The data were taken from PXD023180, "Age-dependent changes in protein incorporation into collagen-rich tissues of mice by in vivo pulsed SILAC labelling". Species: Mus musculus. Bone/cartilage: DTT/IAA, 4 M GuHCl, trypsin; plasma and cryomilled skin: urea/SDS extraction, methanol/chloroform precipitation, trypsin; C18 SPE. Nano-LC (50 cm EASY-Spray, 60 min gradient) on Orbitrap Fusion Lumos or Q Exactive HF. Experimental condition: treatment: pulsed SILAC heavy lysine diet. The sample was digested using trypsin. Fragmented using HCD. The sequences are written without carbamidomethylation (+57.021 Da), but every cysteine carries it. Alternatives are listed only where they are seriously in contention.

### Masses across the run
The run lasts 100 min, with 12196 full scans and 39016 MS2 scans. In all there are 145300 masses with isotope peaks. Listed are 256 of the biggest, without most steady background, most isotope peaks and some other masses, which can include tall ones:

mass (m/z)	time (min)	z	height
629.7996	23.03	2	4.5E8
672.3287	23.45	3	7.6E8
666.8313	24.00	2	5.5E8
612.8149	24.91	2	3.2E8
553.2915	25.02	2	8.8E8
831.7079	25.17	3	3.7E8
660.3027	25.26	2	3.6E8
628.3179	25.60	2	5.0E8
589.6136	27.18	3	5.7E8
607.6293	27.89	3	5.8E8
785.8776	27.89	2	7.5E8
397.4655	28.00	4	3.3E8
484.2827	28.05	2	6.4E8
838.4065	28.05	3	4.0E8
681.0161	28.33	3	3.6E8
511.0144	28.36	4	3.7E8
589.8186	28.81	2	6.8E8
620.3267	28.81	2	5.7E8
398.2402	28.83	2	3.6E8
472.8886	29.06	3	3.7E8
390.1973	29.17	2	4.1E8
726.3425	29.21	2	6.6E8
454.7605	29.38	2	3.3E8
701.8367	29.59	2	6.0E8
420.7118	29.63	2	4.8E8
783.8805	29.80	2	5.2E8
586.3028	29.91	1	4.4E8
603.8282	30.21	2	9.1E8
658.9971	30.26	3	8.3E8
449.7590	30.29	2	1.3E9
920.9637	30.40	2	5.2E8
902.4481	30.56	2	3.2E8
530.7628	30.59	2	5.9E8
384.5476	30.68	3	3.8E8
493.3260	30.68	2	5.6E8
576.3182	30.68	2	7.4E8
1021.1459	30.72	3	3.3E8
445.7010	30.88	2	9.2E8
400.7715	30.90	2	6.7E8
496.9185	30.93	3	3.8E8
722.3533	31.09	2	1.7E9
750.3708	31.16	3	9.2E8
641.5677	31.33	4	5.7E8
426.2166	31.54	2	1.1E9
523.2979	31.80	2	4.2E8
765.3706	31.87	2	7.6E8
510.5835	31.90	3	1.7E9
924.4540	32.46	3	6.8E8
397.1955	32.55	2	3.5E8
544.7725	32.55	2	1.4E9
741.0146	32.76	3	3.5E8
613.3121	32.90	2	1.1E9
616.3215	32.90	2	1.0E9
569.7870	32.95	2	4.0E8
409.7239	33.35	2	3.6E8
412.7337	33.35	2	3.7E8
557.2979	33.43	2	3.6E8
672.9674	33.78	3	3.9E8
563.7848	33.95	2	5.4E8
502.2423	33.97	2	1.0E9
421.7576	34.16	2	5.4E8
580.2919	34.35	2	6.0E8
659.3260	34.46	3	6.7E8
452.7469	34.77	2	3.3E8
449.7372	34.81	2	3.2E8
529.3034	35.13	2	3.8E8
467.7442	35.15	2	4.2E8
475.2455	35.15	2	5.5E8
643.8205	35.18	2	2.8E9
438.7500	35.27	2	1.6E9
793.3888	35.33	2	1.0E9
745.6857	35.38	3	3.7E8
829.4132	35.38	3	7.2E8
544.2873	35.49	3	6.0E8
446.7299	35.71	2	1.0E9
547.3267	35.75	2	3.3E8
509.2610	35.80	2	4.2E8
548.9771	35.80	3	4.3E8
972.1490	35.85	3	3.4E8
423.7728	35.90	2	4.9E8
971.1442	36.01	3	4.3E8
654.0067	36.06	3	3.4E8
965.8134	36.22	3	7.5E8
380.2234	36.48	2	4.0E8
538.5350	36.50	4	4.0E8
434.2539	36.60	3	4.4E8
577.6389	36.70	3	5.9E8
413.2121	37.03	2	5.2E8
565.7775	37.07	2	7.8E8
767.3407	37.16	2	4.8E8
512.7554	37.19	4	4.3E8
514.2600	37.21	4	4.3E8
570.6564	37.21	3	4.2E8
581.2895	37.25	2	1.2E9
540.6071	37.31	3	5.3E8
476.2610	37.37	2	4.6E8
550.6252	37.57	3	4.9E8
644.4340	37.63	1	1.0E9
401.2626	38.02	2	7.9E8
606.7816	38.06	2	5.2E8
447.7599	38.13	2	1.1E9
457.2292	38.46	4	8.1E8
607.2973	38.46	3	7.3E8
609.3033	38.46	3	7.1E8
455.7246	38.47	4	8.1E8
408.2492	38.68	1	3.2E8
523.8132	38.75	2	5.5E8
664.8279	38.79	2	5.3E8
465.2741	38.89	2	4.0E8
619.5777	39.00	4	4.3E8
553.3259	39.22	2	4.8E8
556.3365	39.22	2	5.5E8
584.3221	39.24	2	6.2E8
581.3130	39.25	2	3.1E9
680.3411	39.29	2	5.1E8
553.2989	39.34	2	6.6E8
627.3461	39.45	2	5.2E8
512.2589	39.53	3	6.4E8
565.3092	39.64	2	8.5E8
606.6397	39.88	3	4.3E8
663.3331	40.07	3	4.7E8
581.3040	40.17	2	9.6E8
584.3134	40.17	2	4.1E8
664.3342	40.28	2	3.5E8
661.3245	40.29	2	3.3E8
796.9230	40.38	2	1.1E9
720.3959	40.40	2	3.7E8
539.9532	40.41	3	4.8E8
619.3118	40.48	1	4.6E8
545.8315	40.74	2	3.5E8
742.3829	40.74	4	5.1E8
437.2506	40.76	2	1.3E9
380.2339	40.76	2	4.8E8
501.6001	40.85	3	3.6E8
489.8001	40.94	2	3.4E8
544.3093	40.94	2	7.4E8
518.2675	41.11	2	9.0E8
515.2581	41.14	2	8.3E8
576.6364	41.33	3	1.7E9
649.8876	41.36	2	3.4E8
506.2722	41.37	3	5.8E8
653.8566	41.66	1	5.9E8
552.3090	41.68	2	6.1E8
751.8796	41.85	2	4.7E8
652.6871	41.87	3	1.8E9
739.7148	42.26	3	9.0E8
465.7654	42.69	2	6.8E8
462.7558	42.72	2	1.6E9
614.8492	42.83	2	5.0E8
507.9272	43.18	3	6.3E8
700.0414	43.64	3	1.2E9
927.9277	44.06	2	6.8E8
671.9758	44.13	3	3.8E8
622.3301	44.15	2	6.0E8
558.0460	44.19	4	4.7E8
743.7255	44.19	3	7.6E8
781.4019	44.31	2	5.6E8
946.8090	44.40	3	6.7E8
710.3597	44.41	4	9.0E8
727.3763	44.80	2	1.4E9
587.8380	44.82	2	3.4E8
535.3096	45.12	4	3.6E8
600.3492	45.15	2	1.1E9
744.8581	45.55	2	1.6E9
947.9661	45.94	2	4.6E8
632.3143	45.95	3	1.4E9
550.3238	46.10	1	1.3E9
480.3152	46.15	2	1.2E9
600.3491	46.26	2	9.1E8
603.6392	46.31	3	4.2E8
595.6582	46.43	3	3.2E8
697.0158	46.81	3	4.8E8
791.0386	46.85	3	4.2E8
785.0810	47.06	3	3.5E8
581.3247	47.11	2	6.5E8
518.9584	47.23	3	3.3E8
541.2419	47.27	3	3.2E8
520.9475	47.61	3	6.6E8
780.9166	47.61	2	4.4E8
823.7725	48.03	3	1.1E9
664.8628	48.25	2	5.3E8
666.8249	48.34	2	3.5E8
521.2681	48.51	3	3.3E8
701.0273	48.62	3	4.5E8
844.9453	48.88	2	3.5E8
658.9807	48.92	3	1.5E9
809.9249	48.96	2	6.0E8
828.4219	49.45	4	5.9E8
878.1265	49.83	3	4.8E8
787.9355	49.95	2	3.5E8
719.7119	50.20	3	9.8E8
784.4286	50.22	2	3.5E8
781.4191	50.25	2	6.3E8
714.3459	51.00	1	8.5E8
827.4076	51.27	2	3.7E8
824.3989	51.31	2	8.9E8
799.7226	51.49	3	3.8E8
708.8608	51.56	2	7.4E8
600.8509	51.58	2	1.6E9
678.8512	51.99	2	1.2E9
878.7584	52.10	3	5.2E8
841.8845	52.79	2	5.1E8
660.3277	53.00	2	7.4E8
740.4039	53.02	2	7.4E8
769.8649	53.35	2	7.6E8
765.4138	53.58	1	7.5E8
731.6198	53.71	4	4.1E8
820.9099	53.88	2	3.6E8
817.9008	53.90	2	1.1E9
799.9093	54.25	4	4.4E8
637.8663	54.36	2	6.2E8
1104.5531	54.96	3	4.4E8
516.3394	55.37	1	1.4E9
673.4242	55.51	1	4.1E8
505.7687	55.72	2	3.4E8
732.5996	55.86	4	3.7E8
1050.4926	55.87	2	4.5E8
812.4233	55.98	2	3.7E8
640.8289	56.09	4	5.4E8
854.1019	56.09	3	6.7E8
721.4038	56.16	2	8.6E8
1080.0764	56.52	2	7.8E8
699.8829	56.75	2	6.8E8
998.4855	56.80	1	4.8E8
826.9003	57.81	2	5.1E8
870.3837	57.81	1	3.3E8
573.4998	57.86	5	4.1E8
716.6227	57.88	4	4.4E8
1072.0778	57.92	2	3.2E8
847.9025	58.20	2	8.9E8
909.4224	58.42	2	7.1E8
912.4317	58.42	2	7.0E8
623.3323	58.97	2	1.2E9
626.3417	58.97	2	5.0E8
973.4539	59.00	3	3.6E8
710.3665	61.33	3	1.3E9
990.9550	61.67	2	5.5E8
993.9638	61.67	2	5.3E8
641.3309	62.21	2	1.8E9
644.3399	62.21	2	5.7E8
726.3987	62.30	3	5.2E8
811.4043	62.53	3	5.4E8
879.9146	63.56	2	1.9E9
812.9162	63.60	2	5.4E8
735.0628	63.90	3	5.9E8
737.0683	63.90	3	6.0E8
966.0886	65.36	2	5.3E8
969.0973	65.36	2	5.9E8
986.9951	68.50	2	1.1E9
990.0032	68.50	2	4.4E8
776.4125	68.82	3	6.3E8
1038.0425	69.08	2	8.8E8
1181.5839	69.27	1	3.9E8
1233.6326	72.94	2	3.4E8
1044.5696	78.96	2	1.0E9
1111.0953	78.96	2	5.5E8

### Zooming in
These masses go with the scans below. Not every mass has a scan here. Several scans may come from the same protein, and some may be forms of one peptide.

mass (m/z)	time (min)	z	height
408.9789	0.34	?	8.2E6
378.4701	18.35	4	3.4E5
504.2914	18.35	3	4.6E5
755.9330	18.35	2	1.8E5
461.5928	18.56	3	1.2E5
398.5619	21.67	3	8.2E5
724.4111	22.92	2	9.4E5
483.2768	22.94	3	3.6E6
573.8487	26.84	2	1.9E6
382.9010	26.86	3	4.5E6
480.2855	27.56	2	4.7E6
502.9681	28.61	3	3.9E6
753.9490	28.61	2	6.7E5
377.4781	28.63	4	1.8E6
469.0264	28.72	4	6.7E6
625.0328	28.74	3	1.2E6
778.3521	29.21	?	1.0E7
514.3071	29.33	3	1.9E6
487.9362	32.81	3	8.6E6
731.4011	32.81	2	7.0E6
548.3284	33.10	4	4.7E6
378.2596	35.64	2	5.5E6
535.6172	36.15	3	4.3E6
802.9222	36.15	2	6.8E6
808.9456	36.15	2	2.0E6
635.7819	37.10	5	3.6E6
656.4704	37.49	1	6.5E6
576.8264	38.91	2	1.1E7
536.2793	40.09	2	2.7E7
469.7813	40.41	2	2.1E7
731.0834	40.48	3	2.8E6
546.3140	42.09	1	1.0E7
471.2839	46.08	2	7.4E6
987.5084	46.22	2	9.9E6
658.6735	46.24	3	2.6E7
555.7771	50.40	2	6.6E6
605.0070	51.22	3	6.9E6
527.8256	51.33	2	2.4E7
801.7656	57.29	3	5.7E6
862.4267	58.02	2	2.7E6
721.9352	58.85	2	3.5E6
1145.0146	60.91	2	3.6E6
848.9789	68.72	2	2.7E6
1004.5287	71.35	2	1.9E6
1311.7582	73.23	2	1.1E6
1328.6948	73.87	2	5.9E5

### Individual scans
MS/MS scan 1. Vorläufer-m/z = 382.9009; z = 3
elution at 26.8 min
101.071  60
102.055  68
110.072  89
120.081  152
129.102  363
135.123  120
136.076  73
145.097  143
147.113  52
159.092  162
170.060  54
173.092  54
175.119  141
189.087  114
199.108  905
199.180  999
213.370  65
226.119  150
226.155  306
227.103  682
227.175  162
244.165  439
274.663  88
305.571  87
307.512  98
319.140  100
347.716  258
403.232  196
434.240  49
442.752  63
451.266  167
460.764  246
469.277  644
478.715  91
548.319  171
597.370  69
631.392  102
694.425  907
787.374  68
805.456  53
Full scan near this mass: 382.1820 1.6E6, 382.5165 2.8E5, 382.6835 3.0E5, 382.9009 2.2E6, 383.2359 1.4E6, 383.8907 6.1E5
Ranked matches:
- LLPEPKPQPK, 99%
Ions assigned:
mz,ion
147.11,y1
244.17,y2
469.28,y4
597.37,y5
694.43,y6
347.72,y6^2
460.76,y8^2
307.51,y8^3
227.18,b2
129.10,y1-H2O
226.16,y2-H2O
451.27,y4-H2O
805.46,y7-H2O
403.23,y7-H2O^2
199.18,a2
199.11,internal PE-CO
226.12,internal PQ
227.10,internal PE
548.32,internal PKPQP
101.07,imm. Q
102.06,imm. E

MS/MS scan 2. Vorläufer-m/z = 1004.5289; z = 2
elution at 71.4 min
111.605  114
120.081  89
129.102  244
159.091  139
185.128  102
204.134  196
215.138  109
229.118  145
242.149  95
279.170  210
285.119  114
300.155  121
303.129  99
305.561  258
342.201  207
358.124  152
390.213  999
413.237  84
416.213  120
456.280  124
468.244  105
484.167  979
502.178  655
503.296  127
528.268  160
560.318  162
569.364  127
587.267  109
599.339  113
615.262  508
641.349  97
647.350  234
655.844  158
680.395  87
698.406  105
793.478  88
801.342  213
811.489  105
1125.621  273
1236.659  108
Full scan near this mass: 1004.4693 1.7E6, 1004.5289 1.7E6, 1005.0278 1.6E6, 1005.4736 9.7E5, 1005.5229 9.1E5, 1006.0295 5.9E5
Ranked matches:
- EIKDIVLTEAESVGSSAIF, 60%
Ions assigned:
mz,ion
279.17,y2
599.34,b5
698.41,b6
811.49,b7
468.24,b4-H2O
680.40,b6-H2O
793.48,b7-H2O
655.84,b12-H2O^2
215.14,a2
120.08,imm. F

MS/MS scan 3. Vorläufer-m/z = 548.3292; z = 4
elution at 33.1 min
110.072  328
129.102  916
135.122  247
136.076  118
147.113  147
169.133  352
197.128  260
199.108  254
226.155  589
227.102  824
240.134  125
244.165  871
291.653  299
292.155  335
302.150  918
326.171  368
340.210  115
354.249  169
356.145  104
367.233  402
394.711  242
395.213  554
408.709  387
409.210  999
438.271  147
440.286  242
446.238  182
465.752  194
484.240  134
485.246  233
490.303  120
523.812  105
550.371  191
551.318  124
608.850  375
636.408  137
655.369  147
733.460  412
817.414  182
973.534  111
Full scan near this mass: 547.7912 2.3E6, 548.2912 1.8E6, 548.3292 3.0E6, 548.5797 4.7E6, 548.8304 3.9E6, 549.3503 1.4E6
Ranked matches:
- VPEVPKKPVPEEKPPVPVPK, 99%
Ions assigned:
mz,ion
147.11,y1
244.17,y2
440.29,y4
636.41,y6
733.46,y7
367.23,y7^2
608.85,y11^2
197.13,b2
326.17,b3
438.27,b8^2
551.32,b15^3
129.10,y1-H2O
226.16,y2-H2O
169.13,a2
354.25,internal PKK
356.15,internal PEE
484.24,internal PEEK
490.30,internal PPVPV
550.37,internal PKKPV

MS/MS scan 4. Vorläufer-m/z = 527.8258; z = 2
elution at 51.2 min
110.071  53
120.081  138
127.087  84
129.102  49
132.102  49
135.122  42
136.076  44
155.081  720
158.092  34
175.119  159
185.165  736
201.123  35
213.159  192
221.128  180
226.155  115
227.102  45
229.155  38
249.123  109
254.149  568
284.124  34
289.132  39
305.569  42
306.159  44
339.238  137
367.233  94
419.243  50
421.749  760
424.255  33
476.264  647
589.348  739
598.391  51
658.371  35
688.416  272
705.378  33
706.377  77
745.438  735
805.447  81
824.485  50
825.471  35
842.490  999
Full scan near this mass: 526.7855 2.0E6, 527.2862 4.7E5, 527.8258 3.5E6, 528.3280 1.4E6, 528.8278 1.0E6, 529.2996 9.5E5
Ranked matches:
- IVPGVIGLMR, 99%
Ions assigned:
mz,ion
175.12,y1
306.16,y2
419.24,y3
476.26,y4
589.35,y5
688.42,y6
745.44,y7
842.49,y8
421.75,y8^2
213.16,b2
367.23,b4
158.09,y1-NH3
289.13,y2-NH3
825.47,y8-NH3
185.17,a2
339.24,a4
127.09,internal PG-CO
155.08,internal PG
254.15,internal VPG
424.26,internal PGVIG

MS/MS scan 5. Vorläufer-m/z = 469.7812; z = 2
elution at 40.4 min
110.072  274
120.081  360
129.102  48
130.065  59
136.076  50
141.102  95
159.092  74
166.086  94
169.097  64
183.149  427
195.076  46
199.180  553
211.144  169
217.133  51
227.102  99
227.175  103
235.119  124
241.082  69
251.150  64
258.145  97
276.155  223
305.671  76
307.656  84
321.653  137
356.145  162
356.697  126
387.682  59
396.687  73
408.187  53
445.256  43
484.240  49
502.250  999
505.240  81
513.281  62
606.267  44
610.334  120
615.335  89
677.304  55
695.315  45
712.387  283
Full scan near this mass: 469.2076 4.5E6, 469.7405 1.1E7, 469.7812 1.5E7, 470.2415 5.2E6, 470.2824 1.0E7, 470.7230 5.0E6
Ranked matches:
- LLPLPEEK, 98%
Ions assigned:
mz,ion
276.16,y2
502.25,y4
615.34,y5
712.39,y6
356.70,y6^2
227.18,b2
129.10,y1-H2O
258.15,y2-H2O
484.24,y4-H2O
199.18,a2
183.15,internal LP-CO
211.14,internal LP
227.10,internal PE
356.15,internal PEE

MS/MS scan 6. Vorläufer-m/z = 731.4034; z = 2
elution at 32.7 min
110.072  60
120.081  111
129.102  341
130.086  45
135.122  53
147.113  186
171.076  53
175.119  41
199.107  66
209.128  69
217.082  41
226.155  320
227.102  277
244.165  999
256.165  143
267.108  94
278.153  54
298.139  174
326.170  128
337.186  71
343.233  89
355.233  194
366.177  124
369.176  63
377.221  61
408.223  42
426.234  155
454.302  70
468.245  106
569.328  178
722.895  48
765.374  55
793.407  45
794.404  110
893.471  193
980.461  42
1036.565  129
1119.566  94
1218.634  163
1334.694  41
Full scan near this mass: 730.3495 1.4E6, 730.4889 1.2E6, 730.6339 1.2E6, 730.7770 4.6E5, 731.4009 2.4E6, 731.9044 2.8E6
Ranked matches:
- KPEAPAAEVPEVPK, 99%
Ions assigned:
mz,ion
147.11,y1
244.17,y2
343.23,y3
569.33,y5
1036.57,y10
226.16,b2
426.23,b4
794.40,b8
893.47,b9
1119.57,b11
1218.63,b12
129.10,y1-H2O
130.09,y1-NH3
209.13,b2-NH3
337.19,b3-H2O
408.22,b4-H2O
199.11,internal PE-CO
227.10,internal PE
298.14,internal PEA
326.17,internal EVP
369.18,internal EAPA
468.25,internal PAAEV

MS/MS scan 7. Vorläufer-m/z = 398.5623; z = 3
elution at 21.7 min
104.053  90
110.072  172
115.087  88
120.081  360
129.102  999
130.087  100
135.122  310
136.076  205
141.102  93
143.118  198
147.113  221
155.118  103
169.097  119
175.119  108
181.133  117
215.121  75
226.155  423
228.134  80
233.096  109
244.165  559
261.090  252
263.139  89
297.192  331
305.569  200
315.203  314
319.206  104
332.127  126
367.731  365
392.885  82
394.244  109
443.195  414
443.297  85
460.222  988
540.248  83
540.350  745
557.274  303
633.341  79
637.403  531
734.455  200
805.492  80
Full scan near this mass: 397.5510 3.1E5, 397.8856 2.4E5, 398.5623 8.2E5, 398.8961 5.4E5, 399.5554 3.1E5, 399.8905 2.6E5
Ranked matches:
- KMEAPPPKAPK, 99%
Ions assigned:
mz,ion
147.11,y1
244.17,y2
315.20,y3
443.30,y4
540.35,y5
637.40,y6
319.21,y6^2
734.46,y7
367.73,y7^2
805.49,y8
460.22,b4
557.27,b5
129.10,y1-H2O
130.09,y1-NH3
226.16,y2-H2O
297.19,y3-H2O
443.20,b4-NH3
540.25,b5-NH3
392.89,parent-NH3^3
141.10,internal AP-CO
169.10,internal AP
233.10,internal ME-CO
261.09,internal ME
332.13,internal MEA
394.24,internal PPKA
104.05,imm. M

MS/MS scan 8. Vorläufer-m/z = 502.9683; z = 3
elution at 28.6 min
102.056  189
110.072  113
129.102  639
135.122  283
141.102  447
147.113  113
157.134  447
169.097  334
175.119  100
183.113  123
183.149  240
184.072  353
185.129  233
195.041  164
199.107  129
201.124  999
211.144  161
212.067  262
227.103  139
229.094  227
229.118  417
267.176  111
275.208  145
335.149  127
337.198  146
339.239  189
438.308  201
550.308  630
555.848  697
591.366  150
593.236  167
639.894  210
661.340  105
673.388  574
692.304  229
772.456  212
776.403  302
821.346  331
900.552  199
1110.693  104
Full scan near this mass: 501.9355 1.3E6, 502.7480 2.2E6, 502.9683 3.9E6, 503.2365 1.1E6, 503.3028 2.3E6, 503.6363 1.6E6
Ranked matches:
- VEPAPLKVPTAEKK, 99%
Ions assigned:
mz,ion
147.11,y1
275.21,y2
673.39,y6
337.20,y6^2
772.46,y7
900.55,y8
1110.69,y10
555.85,y10^2
591.37,y11^2
639.89,y12^2
229.12,b2
129.10,y1-H2O
201.12,a2
339.24,internal PLK
438.31,internal PLKV
102.06,imm. E

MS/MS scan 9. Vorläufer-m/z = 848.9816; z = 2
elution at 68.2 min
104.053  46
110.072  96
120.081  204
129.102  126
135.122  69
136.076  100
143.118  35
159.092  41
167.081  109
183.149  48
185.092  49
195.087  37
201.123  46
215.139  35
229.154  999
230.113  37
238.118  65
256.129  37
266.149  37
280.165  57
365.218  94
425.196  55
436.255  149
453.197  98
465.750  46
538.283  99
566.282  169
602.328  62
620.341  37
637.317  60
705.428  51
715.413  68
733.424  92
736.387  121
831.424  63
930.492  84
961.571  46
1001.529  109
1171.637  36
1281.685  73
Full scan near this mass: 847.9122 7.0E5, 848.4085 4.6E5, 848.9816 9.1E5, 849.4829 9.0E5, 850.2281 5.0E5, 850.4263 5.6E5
Ranked matches:
- AVPPEEIPPAVAPSIPL, 85%
Ions assigned:
mz,ion
229.15,y2
961.57,y10
365.22,b4
736.39,b7
930.49,b9
1001.53,b10
1171.64,b12
143.12,a2
238.12,internal APS-H2O
256.13,internal APS
266.15,internal PPA
436.26,internal PPAVA
453.20,internal PPEE
566.28,internal PPEEI

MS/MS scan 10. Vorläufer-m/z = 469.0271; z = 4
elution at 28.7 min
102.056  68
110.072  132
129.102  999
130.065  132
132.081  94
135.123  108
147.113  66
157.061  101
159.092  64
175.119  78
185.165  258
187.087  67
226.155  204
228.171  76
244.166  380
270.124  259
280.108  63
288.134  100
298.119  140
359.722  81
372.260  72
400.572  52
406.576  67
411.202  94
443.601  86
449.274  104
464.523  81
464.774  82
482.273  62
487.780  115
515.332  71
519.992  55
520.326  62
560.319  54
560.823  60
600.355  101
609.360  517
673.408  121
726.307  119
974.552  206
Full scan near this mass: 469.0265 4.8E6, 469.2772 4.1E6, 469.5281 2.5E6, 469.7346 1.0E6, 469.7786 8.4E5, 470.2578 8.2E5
Ranked matches:
- EWLVKPIRDQHVKPK, 99%
Ions assigned:
mz,ion
147.11,y1
244.17,y2
372.26,y3
609.36,y10^2
406.58,y10^3
673.41,y11^2
449.27,y11^3
519.99,y13^3
129.10,y1-H2O
226.16,y2-H2O
600.36,y10-H2O^2
298.12,b2-H2O
411.20,b3-H2O
560.32,b9-H2O^2
102.06,a1
288.13,a2
464.52,parent-H2O^4
464.77,parent-NH3^4
228.17,internal VK
482.27,internal PIRD
110.07,imm. H
159.09,imm. W
520.33,y13^3 13C
560.82,b9-H2O^2 13C

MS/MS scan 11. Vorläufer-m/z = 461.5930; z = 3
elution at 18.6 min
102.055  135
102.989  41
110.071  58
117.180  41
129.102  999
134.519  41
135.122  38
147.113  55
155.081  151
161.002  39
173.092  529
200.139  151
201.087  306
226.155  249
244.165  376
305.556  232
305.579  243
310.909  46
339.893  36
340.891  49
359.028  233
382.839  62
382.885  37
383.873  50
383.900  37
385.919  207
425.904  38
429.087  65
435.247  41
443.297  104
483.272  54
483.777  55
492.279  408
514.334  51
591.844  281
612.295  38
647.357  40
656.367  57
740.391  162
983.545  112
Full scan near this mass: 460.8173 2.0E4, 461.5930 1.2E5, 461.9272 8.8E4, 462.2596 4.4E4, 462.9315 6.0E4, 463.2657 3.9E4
Ranked matches:
- AEAKPKDEAAKPK, 99%
Ions assigned:
mz,ion
147.11,y1
244.17,y2
443.30,y4
514.33,y5
983.55,y9
492.28,y9^2
591.84,y11^2
656.37,y12^2
201.09,b2
740.39,b7
129.10,y1-H2O
226.16,y2-H2O
483.27,y9-H2O^2
647.36,y12-H2O^2
173.09,a2
200.14,internal AK
612.30,internal PKDEAA
102.06,imm. E
483.78,y9-H2O^2 13C

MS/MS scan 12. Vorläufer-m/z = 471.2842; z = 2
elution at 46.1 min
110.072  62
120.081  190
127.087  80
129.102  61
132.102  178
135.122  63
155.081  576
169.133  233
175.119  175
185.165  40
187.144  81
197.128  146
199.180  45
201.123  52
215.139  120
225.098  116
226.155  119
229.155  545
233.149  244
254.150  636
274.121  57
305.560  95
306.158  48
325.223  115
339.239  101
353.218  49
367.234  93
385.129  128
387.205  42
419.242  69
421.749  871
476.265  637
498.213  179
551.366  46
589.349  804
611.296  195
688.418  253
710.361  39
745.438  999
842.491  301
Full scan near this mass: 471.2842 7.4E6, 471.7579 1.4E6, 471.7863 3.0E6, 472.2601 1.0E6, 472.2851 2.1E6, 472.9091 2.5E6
Against scan 4, the neutral mass is about 113.08 Da lighter. Recurring here: scan 4's y2, y3, y4, y5, y6, y7, y8 and y8^2. Moved by the same mass: that scan's b4 to 254.15 (b3 here).
Ranked matches:
- VPGVIGLMR, 99%
Ions assigned:
mz,ion
175.12,y1
306.16,y2
419.24,y3
476.27,y4
589.35,y5
688.42,y6
745.44,y7
842.49,y8
421.75,y8^2
197.13,b2
254.15,b3
353.22,b4
169.13,a2
226.16,a3
325.22,a4
127.09,internal PG-CO
155.08,internal PG
367.23,internal PGVI

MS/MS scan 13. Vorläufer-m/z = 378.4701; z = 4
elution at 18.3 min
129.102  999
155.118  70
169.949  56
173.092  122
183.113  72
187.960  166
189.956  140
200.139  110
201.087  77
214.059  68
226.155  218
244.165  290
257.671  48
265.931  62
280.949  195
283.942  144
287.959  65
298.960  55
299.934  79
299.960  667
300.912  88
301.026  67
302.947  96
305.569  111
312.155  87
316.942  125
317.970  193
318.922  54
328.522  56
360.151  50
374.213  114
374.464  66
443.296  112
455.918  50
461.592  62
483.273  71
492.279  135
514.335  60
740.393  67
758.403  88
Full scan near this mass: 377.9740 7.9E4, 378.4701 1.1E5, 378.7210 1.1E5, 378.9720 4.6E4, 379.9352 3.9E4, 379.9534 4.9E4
Against scan 11, this peptide measures about 128.09 Da heavier. The peaks in common include that scan's y2, y4, y5 and y9^2.
Ranked matches:
- KAEAKPKDEAAKPK, 99%
Ions assigned:
mz,ion
244.17,y2
443.30,y4
514.34,y5
257.67,y5^2
758.40,y7
492.28,y9^2
328.52,y9^3
461.59,y13^3
200.14,b2
129.10,y1-H2O
226.16,y2-H2O
740.39,y7-H2O
483.27,y9-H2O^2
183.11,b2-NH3
312.16,b3-NH3
374.21,parent-NH3^4
374.46,parent-NH3^4 13C

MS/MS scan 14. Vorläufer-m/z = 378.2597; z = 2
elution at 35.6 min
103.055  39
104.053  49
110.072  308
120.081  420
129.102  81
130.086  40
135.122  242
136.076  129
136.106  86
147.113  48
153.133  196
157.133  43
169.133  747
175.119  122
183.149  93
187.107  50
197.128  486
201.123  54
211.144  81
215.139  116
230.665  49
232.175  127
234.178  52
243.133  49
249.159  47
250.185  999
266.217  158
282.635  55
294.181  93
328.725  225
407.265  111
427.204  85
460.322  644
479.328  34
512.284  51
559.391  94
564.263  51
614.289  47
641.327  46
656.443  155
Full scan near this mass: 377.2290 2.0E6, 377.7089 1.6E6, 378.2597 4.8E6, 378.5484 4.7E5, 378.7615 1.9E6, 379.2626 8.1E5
Ranked matches:
- VPVPIPK[Label:13C(6)], 99%
Ions assigned:
mz,ion
153.13,y1
250.19,y2
460.32,y4
230.67,y4^2
559.39,y5
656.44,y6
328.73,y6^2
197.13,b2
135.12,y1-H2O
136.11,y1-NH3
232.18,y2-H2O
169.13,a2
183.15,internal PI-CO
211.14,internal PI
294.18,internal PVP
407.27,internal PVPI

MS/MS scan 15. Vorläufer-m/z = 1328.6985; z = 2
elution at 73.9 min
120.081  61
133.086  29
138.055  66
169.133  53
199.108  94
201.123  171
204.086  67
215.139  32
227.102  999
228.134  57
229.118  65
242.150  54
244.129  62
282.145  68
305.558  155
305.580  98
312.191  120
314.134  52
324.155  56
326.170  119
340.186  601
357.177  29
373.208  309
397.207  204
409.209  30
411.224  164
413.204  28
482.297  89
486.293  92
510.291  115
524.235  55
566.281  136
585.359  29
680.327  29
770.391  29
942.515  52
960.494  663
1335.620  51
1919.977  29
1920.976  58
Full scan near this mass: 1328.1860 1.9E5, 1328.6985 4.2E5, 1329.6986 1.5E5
Ranked matches:
- AVPEIPEPPSPEDLEIIEDVLPEK with an M+1 precursor, 90%
Ions assigned:
mz,ion
373.21,y3
486.29,y4
585.36,y5
942.52,y8
1919.98,y17
960.49,y17^2
397.21,b4
510.29,b5
482.30,a5
282.15,internal PPS
314.13,internal SPE
324.16,internal PEP
326.17,internal VPE
340.19,internal PEI
566.28,internal PEIPE
1920.98,y17 13C

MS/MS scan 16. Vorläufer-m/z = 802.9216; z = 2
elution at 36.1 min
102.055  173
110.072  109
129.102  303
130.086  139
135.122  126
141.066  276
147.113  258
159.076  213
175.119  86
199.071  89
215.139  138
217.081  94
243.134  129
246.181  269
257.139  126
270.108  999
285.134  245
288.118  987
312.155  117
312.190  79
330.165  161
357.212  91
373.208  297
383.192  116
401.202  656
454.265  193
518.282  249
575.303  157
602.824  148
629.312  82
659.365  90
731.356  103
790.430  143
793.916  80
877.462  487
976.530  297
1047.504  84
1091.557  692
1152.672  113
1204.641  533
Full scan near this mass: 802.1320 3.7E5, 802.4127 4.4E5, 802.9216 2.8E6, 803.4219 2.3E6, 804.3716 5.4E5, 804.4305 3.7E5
Ranked matches:
- ASEIIDVSSKAEEVK, 99%
Ions assigned:
mz,ion
147.11,y1
246.18,y2
575.30,y5
790.43,y7
877.46,y8
976.53,y9
1091.56,y10
1204.64,y11
602.82,y11^2
659.37,y12^2
159.08,b2
288.12,b3
401.20,b4
629.31,b6
129.10,y1-H2O
130.09,y1-NH3
357.21,y3-H2O
141.07,b2-H2O
270.11,b3-H2O
383.19,b4-H2O
373.21,a4
793.92,parent-H2O^2
199.07,internal SE-H2O
215.14,internal EI-CO
217.08,internal SE
243.13,internal EI
312.16,internal SEI-H2O
330.17,internal SEI
102.06,imm. E

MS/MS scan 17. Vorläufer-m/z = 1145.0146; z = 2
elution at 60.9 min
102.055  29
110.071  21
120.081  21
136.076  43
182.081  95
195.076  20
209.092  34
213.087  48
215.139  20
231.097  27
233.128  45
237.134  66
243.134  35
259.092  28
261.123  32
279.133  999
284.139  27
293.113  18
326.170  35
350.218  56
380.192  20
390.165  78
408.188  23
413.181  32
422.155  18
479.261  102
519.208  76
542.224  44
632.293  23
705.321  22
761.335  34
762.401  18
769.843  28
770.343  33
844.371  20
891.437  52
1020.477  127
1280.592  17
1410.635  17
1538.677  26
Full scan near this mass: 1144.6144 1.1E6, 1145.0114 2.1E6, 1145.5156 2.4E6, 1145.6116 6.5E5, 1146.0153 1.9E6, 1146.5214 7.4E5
Ranked matches:
- VHIEPWEEPYEELETEPY, 99%
Ions assigned:
mz,ion
182.08,y1
279.13,y2
237.13,b2
350.22,b3
479.26,b4
891.44,b7
1020.48,b8
1280.59,b10
705.32,b11^2
1538.68,b12
769.84,b12^2
261.12,y2-H2O
390.17,y3-H2O
213.09,internal ET-H2O
215.14,internal IE-CO
231.10,internal ET
243.13,internal IE
259.09,internal EE
284.14,internal PW
293.11,internal YE
380.19,internal HIE
413.18,internal EPW
422.16,internal YEE
519.21,internal EEPY
542.22,internal EPWE
632.29,internal PYEEL
761.34,internal PYEELE
102.06,imm. E
110.07,imm. H
136.08,imm. Y
770.34,b12^2 13C

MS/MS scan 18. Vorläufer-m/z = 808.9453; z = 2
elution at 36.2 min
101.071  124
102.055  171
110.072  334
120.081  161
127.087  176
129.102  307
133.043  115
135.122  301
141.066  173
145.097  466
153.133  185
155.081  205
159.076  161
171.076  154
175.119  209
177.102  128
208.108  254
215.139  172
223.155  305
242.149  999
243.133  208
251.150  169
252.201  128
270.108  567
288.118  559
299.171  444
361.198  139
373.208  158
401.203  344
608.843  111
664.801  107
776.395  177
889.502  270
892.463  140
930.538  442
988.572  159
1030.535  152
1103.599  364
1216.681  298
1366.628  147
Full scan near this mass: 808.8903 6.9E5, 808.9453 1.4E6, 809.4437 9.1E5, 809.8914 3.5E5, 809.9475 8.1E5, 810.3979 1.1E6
Compared with scan 16, this peptide measures about 12.05 Da heavier. Shared peaks include scan 16's b2, b3 and b4. Moved by the same mass, divided by the ion's charge: scan 16's y8 to 889.50, y9 to 988.57, y10 to 1103.60, y11 to 1216.68, y11^2 to 608.84.
Ranked matches:
- ASEIIDVSSK[Label:13C(6)]AEEVK[Label:13C(6)], 99%
Ions assigned:
mz,ion
153.13,y1
252.20,y2
889.50,y8
988.57,y9
1103.60,y10
1216.68,y11
608.84,y11^2
159.08,b2
288.12,b3
401.20,b4
135.12,y1-H2O
141.07,b2-H2O
270.11,b3-H2O
373.21,a4
102.06,imm. E

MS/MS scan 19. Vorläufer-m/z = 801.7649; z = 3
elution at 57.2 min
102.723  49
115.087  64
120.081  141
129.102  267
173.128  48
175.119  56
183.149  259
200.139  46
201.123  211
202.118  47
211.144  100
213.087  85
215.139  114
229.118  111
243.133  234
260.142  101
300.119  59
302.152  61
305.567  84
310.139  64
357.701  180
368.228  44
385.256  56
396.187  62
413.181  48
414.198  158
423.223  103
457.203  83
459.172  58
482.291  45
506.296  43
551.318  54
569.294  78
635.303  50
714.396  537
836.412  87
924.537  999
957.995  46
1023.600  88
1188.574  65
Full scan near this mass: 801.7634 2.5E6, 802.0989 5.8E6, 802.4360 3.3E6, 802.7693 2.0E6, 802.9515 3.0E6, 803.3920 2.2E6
Ranked matches:
- LEMKPPDIPDSRVPIPTMPIR with an M+1 precursor, 90%
Ions assigned:
mz,ion
175.12,y1
385.26,y3
714.40,y6
357.70,y6^2
924.54,y8
1023.60,y9
243.13,b2
368.23,y3-NH3
215.14,a2
183.15,internal IP-CO
201.12,internal DI-CO
211.14,internal IP
213.09,internal PD
229.12,internal DI
260.14,internal MK
300.12,internal PDS
310.14,internal PPD
423.22,internal PPDI
635.30,internal PPDIPD

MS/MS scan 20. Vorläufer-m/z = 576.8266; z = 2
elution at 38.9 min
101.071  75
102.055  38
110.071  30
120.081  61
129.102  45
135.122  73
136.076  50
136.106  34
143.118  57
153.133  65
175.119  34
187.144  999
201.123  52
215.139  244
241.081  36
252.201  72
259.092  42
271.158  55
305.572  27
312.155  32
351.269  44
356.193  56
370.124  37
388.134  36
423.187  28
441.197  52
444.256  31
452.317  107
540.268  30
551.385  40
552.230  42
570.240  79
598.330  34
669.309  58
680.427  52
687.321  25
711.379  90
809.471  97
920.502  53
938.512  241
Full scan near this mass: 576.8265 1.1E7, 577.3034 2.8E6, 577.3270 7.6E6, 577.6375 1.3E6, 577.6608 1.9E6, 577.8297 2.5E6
Ranked matches:
- TLEEEVTVVK[Label:13C(6)], 99%
Ions assigned:
mz,ion
153.13,y1
252.20,y2
351.27,y3
452.32,y4
551.39,y5
680.43,y6
809.47,y7
938.51,y8
215.14,b2
135.12,y1-H2O
136.11,y1-NH3
920.50,y8-H2O
187.14,a2
201.12,internal VT
241.08,internal EE-H2O
259.09,internal EE
370.12,internal EEE-H2O
388.13,internal EEE
102.06,imm. E

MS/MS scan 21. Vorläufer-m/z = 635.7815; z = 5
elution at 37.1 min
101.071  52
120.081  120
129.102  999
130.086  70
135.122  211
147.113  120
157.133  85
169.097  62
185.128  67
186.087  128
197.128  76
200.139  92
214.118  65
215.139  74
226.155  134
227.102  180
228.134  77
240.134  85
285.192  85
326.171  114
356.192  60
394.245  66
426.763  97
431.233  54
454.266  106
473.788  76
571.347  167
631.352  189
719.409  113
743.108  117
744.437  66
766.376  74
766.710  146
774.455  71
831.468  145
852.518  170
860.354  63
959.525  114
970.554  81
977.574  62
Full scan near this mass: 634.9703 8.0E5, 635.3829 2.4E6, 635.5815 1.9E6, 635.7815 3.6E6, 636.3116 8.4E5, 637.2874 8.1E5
Ranked matches:
- KPEVPPAKVPEVPKKPVIEEKPAIPVVEK with an M+3 precursor, 90%
Ions assigned:
mz,ion
147.11,y1
571.35,y5
852.52,y8
426.76,y8^2
774.46,y14^2
226.16,b2
454.27,b4
719.41,b7
473.79,b9^2
129.10,y1-H2O
130.09,y1-NH3
169.10,b3-H2O^2
326.17,internal PEV
394.25,internal PPAK

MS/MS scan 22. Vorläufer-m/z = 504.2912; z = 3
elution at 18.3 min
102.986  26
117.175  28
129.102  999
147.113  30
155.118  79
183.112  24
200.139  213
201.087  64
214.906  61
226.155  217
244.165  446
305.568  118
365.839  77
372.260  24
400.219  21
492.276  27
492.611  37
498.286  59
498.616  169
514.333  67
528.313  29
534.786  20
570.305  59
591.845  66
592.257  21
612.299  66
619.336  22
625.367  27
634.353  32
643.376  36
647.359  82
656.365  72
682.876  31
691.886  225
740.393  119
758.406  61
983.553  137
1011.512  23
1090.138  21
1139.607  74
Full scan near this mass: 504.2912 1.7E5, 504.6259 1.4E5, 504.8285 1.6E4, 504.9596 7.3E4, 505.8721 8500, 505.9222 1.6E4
Same neutral mass as scan 13, at another charge and at about the same time. Shared peaks include scan 13's b2, y2, y5, y7 and y9^2.
Ranked matches:
- KAEAKPKDEAAKPK, 99%
Ions assigned:
mz,ion
147.11,y1
244.17,y2
372.26,y3
514.33,y5
643.38,y6
758.41,y7
983.55,y9
492.28,y9^2
591.85,y11^2
656.37,y12^2
691.89,y13^2
200.14,b2
400.22,b4
528.31,b5
625.37,b6
534.79,b10^2
1139.61,b11
570.31,b11^2
634.35,b12^2
682.88,b13^2
129.10,y1-H2O
226.16,y2-H2O
740.39,y7-H2O
647.36,y12-H2O^2
183.11,b2-NH3
498.29,parent-H2O^3
498.62,parent-NH3^3
201.09,internal AE
612.30,internal PKDEAA

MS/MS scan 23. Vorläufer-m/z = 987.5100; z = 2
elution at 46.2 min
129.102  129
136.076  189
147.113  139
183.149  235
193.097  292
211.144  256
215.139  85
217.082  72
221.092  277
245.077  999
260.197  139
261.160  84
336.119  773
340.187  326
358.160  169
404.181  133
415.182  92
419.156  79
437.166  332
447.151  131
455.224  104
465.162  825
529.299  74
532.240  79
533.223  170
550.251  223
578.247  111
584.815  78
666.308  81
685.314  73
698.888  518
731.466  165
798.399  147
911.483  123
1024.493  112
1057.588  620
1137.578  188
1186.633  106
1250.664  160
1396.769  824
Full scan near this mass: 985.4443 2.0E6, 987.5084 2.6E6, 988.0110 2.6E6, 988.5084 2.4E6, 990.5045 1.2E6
Ranked matches:
- GYDEIPLEPNDKTEILK, 99%
Ions assigned:
mz,ion
147.11,y1
260.20,y2
731.47,y6
1057.59,y9
529.30,y9^2
1186.63,y10
1396.77,y12
698.89,y12^2
221.09,b2
336.12,b3
465.16,b4
578.25,b5
129.10,y1-H2O
584.82,y10-H2O^2
447.15,b4-H2O
193.10,a2
437.17,a4
550.25,a5
183.15,internal IP-CO
211.14,internal IP
217.08,internal DE-CO
245.08,internal DE
340.19,internal EIP
358.16,internal DEI
455.22,internal PNDK
666.31,internal PLEPND
685.31,internal PNDKTE
136.08,imm. Y

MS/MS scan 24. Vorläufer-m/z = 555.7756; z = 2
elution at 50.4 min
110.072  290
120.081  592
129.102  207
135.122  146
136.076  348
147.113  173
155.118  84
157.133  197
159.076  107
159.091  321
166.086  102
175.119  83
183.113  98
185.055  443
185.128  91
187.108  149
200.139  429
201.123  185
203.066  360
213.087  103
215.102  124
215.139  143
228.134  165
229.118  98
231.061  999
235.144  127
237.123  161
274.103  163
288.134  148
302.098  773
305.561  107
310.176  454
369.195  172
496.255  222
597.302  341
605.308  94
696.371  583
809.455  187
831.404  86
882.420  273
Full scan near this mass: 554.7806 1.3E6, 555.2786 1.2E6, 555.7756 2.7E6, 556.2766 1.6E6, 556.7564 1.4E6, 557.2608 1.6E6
Ranked matches:
- DDAIVTWYK, 99%
Ions assigned:
mz,ion
147.11,y1
310.18,y2
496.26,y3
597.30,y4
696.37,y5
809.46,y6
231.06,b2
302.10,b3
129.10,y1-H2O
203.07,a2
274.10,a3
157.13,internal AI-CO
183.11,internal VT-H2O
185.13,internal AI
201.12,internal VT
288.13,internal TW
136.08,imm. Y
159.09,imm. W

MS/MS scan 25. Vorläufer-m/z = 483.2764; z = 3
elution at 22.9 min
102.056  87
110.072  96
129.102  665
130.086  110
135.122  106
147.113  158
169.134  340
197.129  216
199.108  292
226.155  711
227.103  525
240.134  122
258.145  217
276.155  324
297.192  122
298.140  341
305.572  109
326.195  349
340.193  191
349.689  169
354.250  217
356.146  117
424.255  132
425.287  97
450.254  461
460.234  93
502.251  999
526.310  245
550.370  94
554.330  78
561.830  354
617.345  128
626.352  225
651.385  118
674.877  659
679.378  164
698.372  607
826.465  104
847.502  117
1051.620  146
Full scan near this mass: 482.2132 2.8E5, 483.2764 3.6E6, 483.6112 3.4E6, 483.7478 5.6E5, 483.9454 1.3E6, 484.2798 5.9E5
Ranked matches:
- VPEAPKKPVPEEK, 99%
Ions assigned:
mz,ion
147.11,y1
276.16,y2
502.25,y4
698.37,y6
349.69,y6^2
826.47,y7
1051.62,y9
526.31,y9^2
561.83,y10^2
626.35,y11^2
674.88,y12^2
450.25,y12^3
197.13,b2
847.50,b8
424.26,b8^2
129.10,y1-H2O
130.09,y1-NH3
258.15,y2-H2O
617.35,y11-H2O^2
169.13,a2
199.11,internal PE-CO
226.16,internal PK
227.10,internal PE
297.19,internal APK
298.14,internal PEA
354.25,internal PKK
356.15,internal PEE
425.29,internal APKK
550.37,internal PKKPV
651.39,internal PEAPKK
102.06,imm. E

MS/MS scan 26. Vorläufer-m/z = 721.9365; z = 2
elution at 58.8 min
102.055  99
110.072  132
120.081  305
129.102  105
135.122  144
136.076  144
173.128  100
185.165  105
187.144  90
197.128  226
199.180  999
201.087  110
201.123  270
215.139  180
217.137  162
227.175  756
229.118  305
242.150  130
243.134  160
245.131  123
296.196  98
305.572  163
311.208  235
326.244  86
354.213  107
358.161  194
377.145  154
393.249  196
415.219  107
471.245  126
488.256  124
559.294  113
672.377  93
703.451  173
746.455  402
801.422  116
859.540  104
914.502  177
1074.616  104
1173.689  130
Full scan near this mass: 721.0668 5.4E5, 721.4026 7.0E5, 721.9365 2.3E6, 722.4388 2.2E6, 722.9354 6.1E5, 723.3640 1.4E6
Ranked matches:
- LIVEELPVR[Deamidated]FVK, 40%
Ions assigned:
mz,ion
393.25,y3
746.46,y6
859.54,y7
227.18,b2
326.24,b3
129.10,y1-H2O
199.18,a2
354.21,internal PVR[Deamidated]
358.16,internal VEE
471.25,internal IVEE
102.06,imm. E
120.08,imm. F

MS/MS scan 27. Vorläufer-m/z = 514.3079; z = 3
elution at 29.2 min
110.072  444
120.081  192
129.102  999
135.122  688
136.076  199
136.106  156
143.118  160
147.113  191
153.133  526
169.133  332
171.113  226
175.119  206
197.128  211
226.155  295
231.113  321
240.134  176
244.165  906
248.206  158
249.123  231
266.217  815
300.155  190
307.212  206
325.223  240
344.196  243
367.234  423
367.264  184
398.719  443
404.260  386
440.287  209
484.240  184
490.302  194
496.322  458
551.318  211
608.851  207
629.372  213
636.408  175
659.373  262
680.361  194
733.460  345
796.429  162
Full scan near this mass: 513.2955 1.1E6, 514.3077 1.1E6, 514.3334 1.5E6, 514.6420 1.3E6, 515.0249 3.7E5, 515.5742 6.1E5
Relative to scan 3, the neutral mass is about 649.39 Da lighter. The peaks in common include that scan's y1, y2, y4, y6, y7, y7^2 and y11^2.
Ranked matches:
- KPVPEEKPPVPVPK, 99%
Ions assigned:
mz,ion
147.11,y1
244.17,y2
440.29,y4
636.41,y6
733.46,y7
367.23,y7^2
608.85,y11^2
226.16,b2
325.22,b3
551.32,b5
680.36,b6
129.10,y1-H2O
307.21,b3-H2O
484.24,internal PEEK
490.30,internal PPVPV

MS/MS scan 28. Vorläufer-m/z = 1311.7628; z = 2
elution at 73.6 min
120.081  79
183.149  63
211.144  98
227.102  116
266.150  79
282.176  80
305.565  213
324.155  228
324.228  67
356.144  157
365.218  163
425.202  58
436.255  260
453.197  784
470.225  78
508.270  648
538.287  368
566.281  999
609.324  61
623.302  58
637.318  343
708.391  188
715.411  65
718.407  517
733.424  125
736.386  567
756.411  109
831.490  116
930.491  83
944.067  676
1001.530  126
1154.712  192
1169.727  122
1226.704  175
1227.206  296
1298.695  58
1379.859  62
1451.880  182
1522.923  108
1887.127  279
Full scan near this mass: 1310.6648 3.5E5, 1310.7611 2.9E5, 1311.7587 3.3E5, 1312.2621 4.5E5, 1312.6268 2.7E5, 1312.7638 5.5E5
Compared with scan 9, this peptide measures about 925.56 Da heavier. Recurring here: that scan's b4, b7, b9 and b10. Shifted by that mass: that scan's y2 to 1154.71 (y10 here), y10 to 1887.13 (y18 here).
Ranked matches:
- AVPPEEIPPAVAPSIPLLLPLPEEK[Label:13C(6)], 99%
Ions assigned:
mz,ion
282.18,y2
508.27,y4
718.41,y6
831.49,y7
1154.71,y10
1451.88,y13
1522.92,y14
1887.13,y18
944.07,y18^2
1226.70,y23^2
365.22,b4
623.30,b6
736.39,b7
930.49,b9
1001.53,b10
708.39,a7
183.15,internal IP-CO
211.14,internal IP
227.10,internal PE
266.15,internal PPA
324.16,internal PPE
324.23,internal IPL
356.14,internal PEE
436.26,internal PPAVA
453.20,internal PPEE
566.28,internal PPEEI
1227.21,y23^2 13C

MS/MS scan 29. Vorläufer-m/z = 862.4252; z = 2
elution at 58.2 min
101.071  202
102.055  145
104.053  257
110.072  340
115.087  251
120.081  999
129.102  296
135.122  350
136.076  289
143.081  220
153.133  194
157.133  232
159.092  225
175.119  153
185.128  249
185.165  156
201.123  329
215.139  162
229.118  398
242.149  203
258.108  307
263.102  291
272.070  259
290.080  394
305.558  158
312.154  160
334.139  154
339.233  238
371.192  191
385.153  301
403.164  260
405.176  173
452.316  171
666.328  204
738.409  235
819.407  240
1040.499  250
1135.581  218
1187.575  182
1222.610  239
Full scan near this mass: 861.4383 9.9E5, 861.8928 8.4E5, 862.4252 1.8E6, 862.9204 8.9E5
Ranked matches:
- ECLVSPSTAITTWMK, 90%
Ions assigned:
mz,ion
666.33,y5
1135.58,y10
1222.61,y11
290.08,b2
403.16,b3
129.10,y1-H2O
272.07,b2-H2O
385.15,b3-H2O
1040.50,b10-H2O
102.06,a1
371.19,internal VSPS
104.05,imm. M
159.09,imm. W

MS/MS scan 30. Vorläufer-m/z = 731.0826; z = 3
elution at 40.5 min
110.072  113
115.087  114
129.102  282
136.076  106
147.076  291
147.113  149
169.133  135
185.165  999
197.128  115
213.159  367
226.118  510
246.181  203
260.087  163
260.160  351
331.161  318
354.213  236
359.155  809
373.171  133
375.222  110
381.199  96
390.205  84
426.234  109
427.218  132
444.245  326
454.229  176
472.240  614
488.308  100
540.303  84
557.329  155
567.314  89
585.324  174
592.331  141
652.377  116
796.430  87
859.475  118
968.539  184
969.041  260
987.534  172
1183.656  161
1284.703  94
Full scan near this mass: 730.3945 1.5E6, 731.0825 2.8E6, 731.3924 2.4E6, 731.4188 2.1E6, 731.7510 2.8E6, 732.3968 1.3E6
Ranked matches:
- IVPQKPSR[Deamidated]TPVQEEIIEVK, 85%
Ions assigned:
mz,ion
147.11,y1
246.18,y2
375.22,y3
488.31,y4
859.48,y7
987.53,y8
1183.66,y10
592.33,y10^2
1284.70,y11
213.16,b2
129.10,y1-H2O
185.17,a2
354.21,internal PQK
426.23,internal TPVQ
454.23,internal PVQE

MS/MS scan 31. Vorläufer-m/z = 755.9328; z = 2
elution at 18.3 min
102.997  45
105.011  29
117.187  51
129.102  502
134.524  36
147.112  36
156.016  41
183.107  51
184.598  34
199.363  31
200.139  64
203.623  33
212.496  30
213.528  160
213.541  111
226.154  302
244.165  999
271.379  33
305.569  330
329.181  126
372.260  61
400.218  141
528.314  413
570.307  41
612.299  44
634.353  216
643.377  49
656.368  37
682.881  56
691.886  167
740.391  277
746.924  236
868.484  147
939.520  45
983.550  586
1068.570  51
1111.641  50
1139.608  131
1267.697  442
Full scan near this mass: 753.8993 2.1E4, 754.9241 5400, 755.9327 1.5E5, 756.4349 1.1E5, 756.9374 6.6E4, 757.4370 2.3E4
The same neutral mass as scan 22, in a different charge state and at about the same time. Recurring here: scan 22's b13^2, y1, y2, y3, y6, y9, y12^2 and y13^2.
Ranked matches:
- KAEAKPKDEAAKPK, 99%
Ions assigned:
mz,ion
147.11,y1
244.17,y2
372.26,y3
643.38,y6
983.55,y9
1111.64,y10
656.37,y12^2
691.89,y13^2
200.14,b2
329.18,b3
400.22,b4
528.31,b5
868.48,b8
1068.57,b10
1139.61,b11
570.31,b11^2
1267.70,b12
634.35,b12^2
682.88,b13^2
129.10,y1-H2O
226.15,y2-H2O
740.39,y7-H2O
746.92,parent-H2O^2
612.30,internal PKDEAA

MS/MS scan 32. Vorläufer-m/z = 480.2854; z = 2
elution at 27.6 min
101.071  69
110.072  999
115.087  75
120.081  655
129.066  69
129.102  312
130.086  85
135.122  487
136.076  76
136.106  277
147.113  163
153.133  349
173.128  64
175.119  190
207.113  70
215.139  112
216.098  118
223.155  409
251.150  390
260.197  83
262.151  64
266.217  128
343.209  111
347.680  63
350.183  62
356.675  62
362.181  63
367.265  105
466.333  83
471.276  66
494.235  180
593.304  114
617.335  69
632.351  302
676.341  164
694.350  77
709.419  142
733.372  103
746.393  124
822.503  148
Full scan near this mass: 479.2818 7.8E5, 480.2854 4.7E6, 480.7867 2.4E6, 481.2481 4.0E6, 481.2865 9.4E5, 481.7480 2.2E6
Ranked matches:
- HLQDVTLK[Label:13C(6)], 99%
Ions assigned:
mz,ion
153.13,y1
266.22,y2
367.27,y3
466.33,y4
709.42,y6
822.50,y7
251.15,b2
494.24,b4
593.30,b5
694.35,b6
347.68,b6^2
135.12,y1-H2O
136.11,y1-NH3
362.18,b3-NH3
676.34,b6-H2O
223.16,a2
471.28,parent-H2O^2
215.14,internal TL
101.07,imm. Q
110.07,imm. H

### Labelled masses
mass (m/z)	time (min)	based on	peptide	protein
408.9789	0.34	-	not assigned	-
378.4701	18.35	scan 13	KAEAKPKDEAAKPK	Ttn
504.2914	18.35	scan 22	KAEAKPKDEAAKPK	Ttn
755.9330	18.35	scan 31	KAEAKPKDEAAKPK	Ttn
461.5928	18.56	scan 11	AEAKPKDEAAKPK	Ttn
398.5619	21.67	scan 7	KMEAPPPKAPK	Ttn
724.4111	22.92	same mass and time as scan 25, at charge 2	VPEAPKKPVPEEK	Ttn
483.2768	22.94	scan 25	VPEAPKKPVPEEK	Ttn
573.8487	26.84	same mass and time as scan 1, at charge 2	LLPEPKPQPK	Ttn
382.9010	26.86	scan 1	LLPEPKPQPK	Ttn
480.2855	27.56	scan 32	HLQDVTLK[Label:13C(6)]	Ttn
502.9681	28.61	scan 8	VEPAPLKVPTAEKK	Ttn
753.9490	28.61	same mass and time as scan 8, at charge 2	VEPAPLKVPTAEKK	Ttn
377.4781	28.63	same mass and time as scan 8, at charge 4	VEPAPLKVPTAEKK	Ttn
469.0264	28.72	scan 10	EWLVKPIRDQHVKPK	Ttn
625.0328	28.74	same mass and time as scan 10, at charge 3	EWLVKPIRDQHVKPK	Ttn
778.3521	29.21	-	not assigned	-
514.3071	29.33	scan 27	KPVPEEKPPVPVPK	Ttn
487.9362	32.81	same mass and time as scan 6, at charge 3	KPEAPAAEVPEVPK	Ttn
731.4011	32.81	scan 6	KPEAPAAEVPEVPK	Ttn
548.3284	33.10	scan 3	VPEVPKKPVPEEKPPVPVPK	Ttn
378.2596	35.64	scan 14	VPVPIPK[Label:13C(6)]	Ttn
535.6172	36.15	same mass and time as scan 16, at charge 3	ASEIIDVSSKAEEVK	Ttn
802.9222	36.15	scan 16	ASEIIDVSSKAEEVK	Ttn
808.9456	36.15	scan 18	ASEIIDVSSK[Label:13C(6)]AEEVK[Label:13C(6)]	Ttn
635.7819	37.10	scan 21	KPEVPPAKVPEVPKKPVIEEKPAIPVVEK with an M+3 precursor	Ttn
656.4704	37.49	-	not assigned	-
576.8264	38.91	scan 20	TLEEEVTVVK[Label:13C(6)]	Ttn
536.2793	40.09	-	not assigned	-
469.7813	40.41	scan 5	LLPLPEEK	Ttn
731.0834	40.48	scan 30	IVPQKPSR[Deamidated]TPVQEEIIEVK	Ttn
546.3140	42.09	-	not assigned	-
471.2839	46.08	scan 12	VPGVIGLMR	Ttn
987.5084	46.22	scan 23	GYDEIPLEPNDKTEILK	Ttn
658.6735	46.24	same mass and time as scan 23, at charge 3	GYDEIPLEPNDKTEILK	Ttn
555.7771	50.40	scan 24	DDAIVTWYK	Ttn
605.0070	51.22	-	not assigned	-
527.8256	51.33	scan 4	IVPGVIGLMR	Ttn
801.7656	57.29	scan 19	LEMKPPDIPDSRVPIPTMPIR with an M+1 precursor	Ttn
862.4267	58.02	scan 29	ECLVSPSTAITTWMK	Ttn
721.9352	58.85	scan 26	LIVEELPVR[Deamidated]FVK (only a guess)	Ttn, if the peptide is right
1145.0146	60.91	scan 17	VHIEPWEEPYEELETEPY	Ttn
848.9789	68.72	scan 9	AVPPEEIPPAVAPSIPL	Ttn
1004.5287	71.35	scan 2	EIKDIVLTEAESVGSSAIF (uncertain)	Ttn, if the peptide is right
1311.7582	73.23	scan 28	AVPPEEIPPAVAPSIPLLLPLPEEK[Label:13C(6)]	Ttn
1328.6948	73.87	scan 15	AVPEIPEPPSPEDLEIIEDVLPEK with an M+1 precursor	Ttn

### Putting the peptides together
- Scans 1, 3, 4, 5, 6, 7, 8, 9, 10, 11, 12, 13, 14, 15, 16, 17, 18, 19, 20, 21, 22, 23, 24, 25, 27, 28, 29, 30, 31 and 32: 27 peptides of Titin (Ttn, A2ASS6). These scans cover residues 9638-9645, 9748-9756, 9818-9863, 9912-9926, 9955-9972, 10099-10117, 10187-10193, 10202-10214, 10908-10927, 10984-10994, 11554-11577, 11835-11848, 12427-12455, 12709-12722, 12726-12735, 12846-12859, 12928-12942, 13006-13015, 13047-13056, 13095-13109 and 13130-13146 of its 35213 residues. Scans 2 and 26 may belong here too.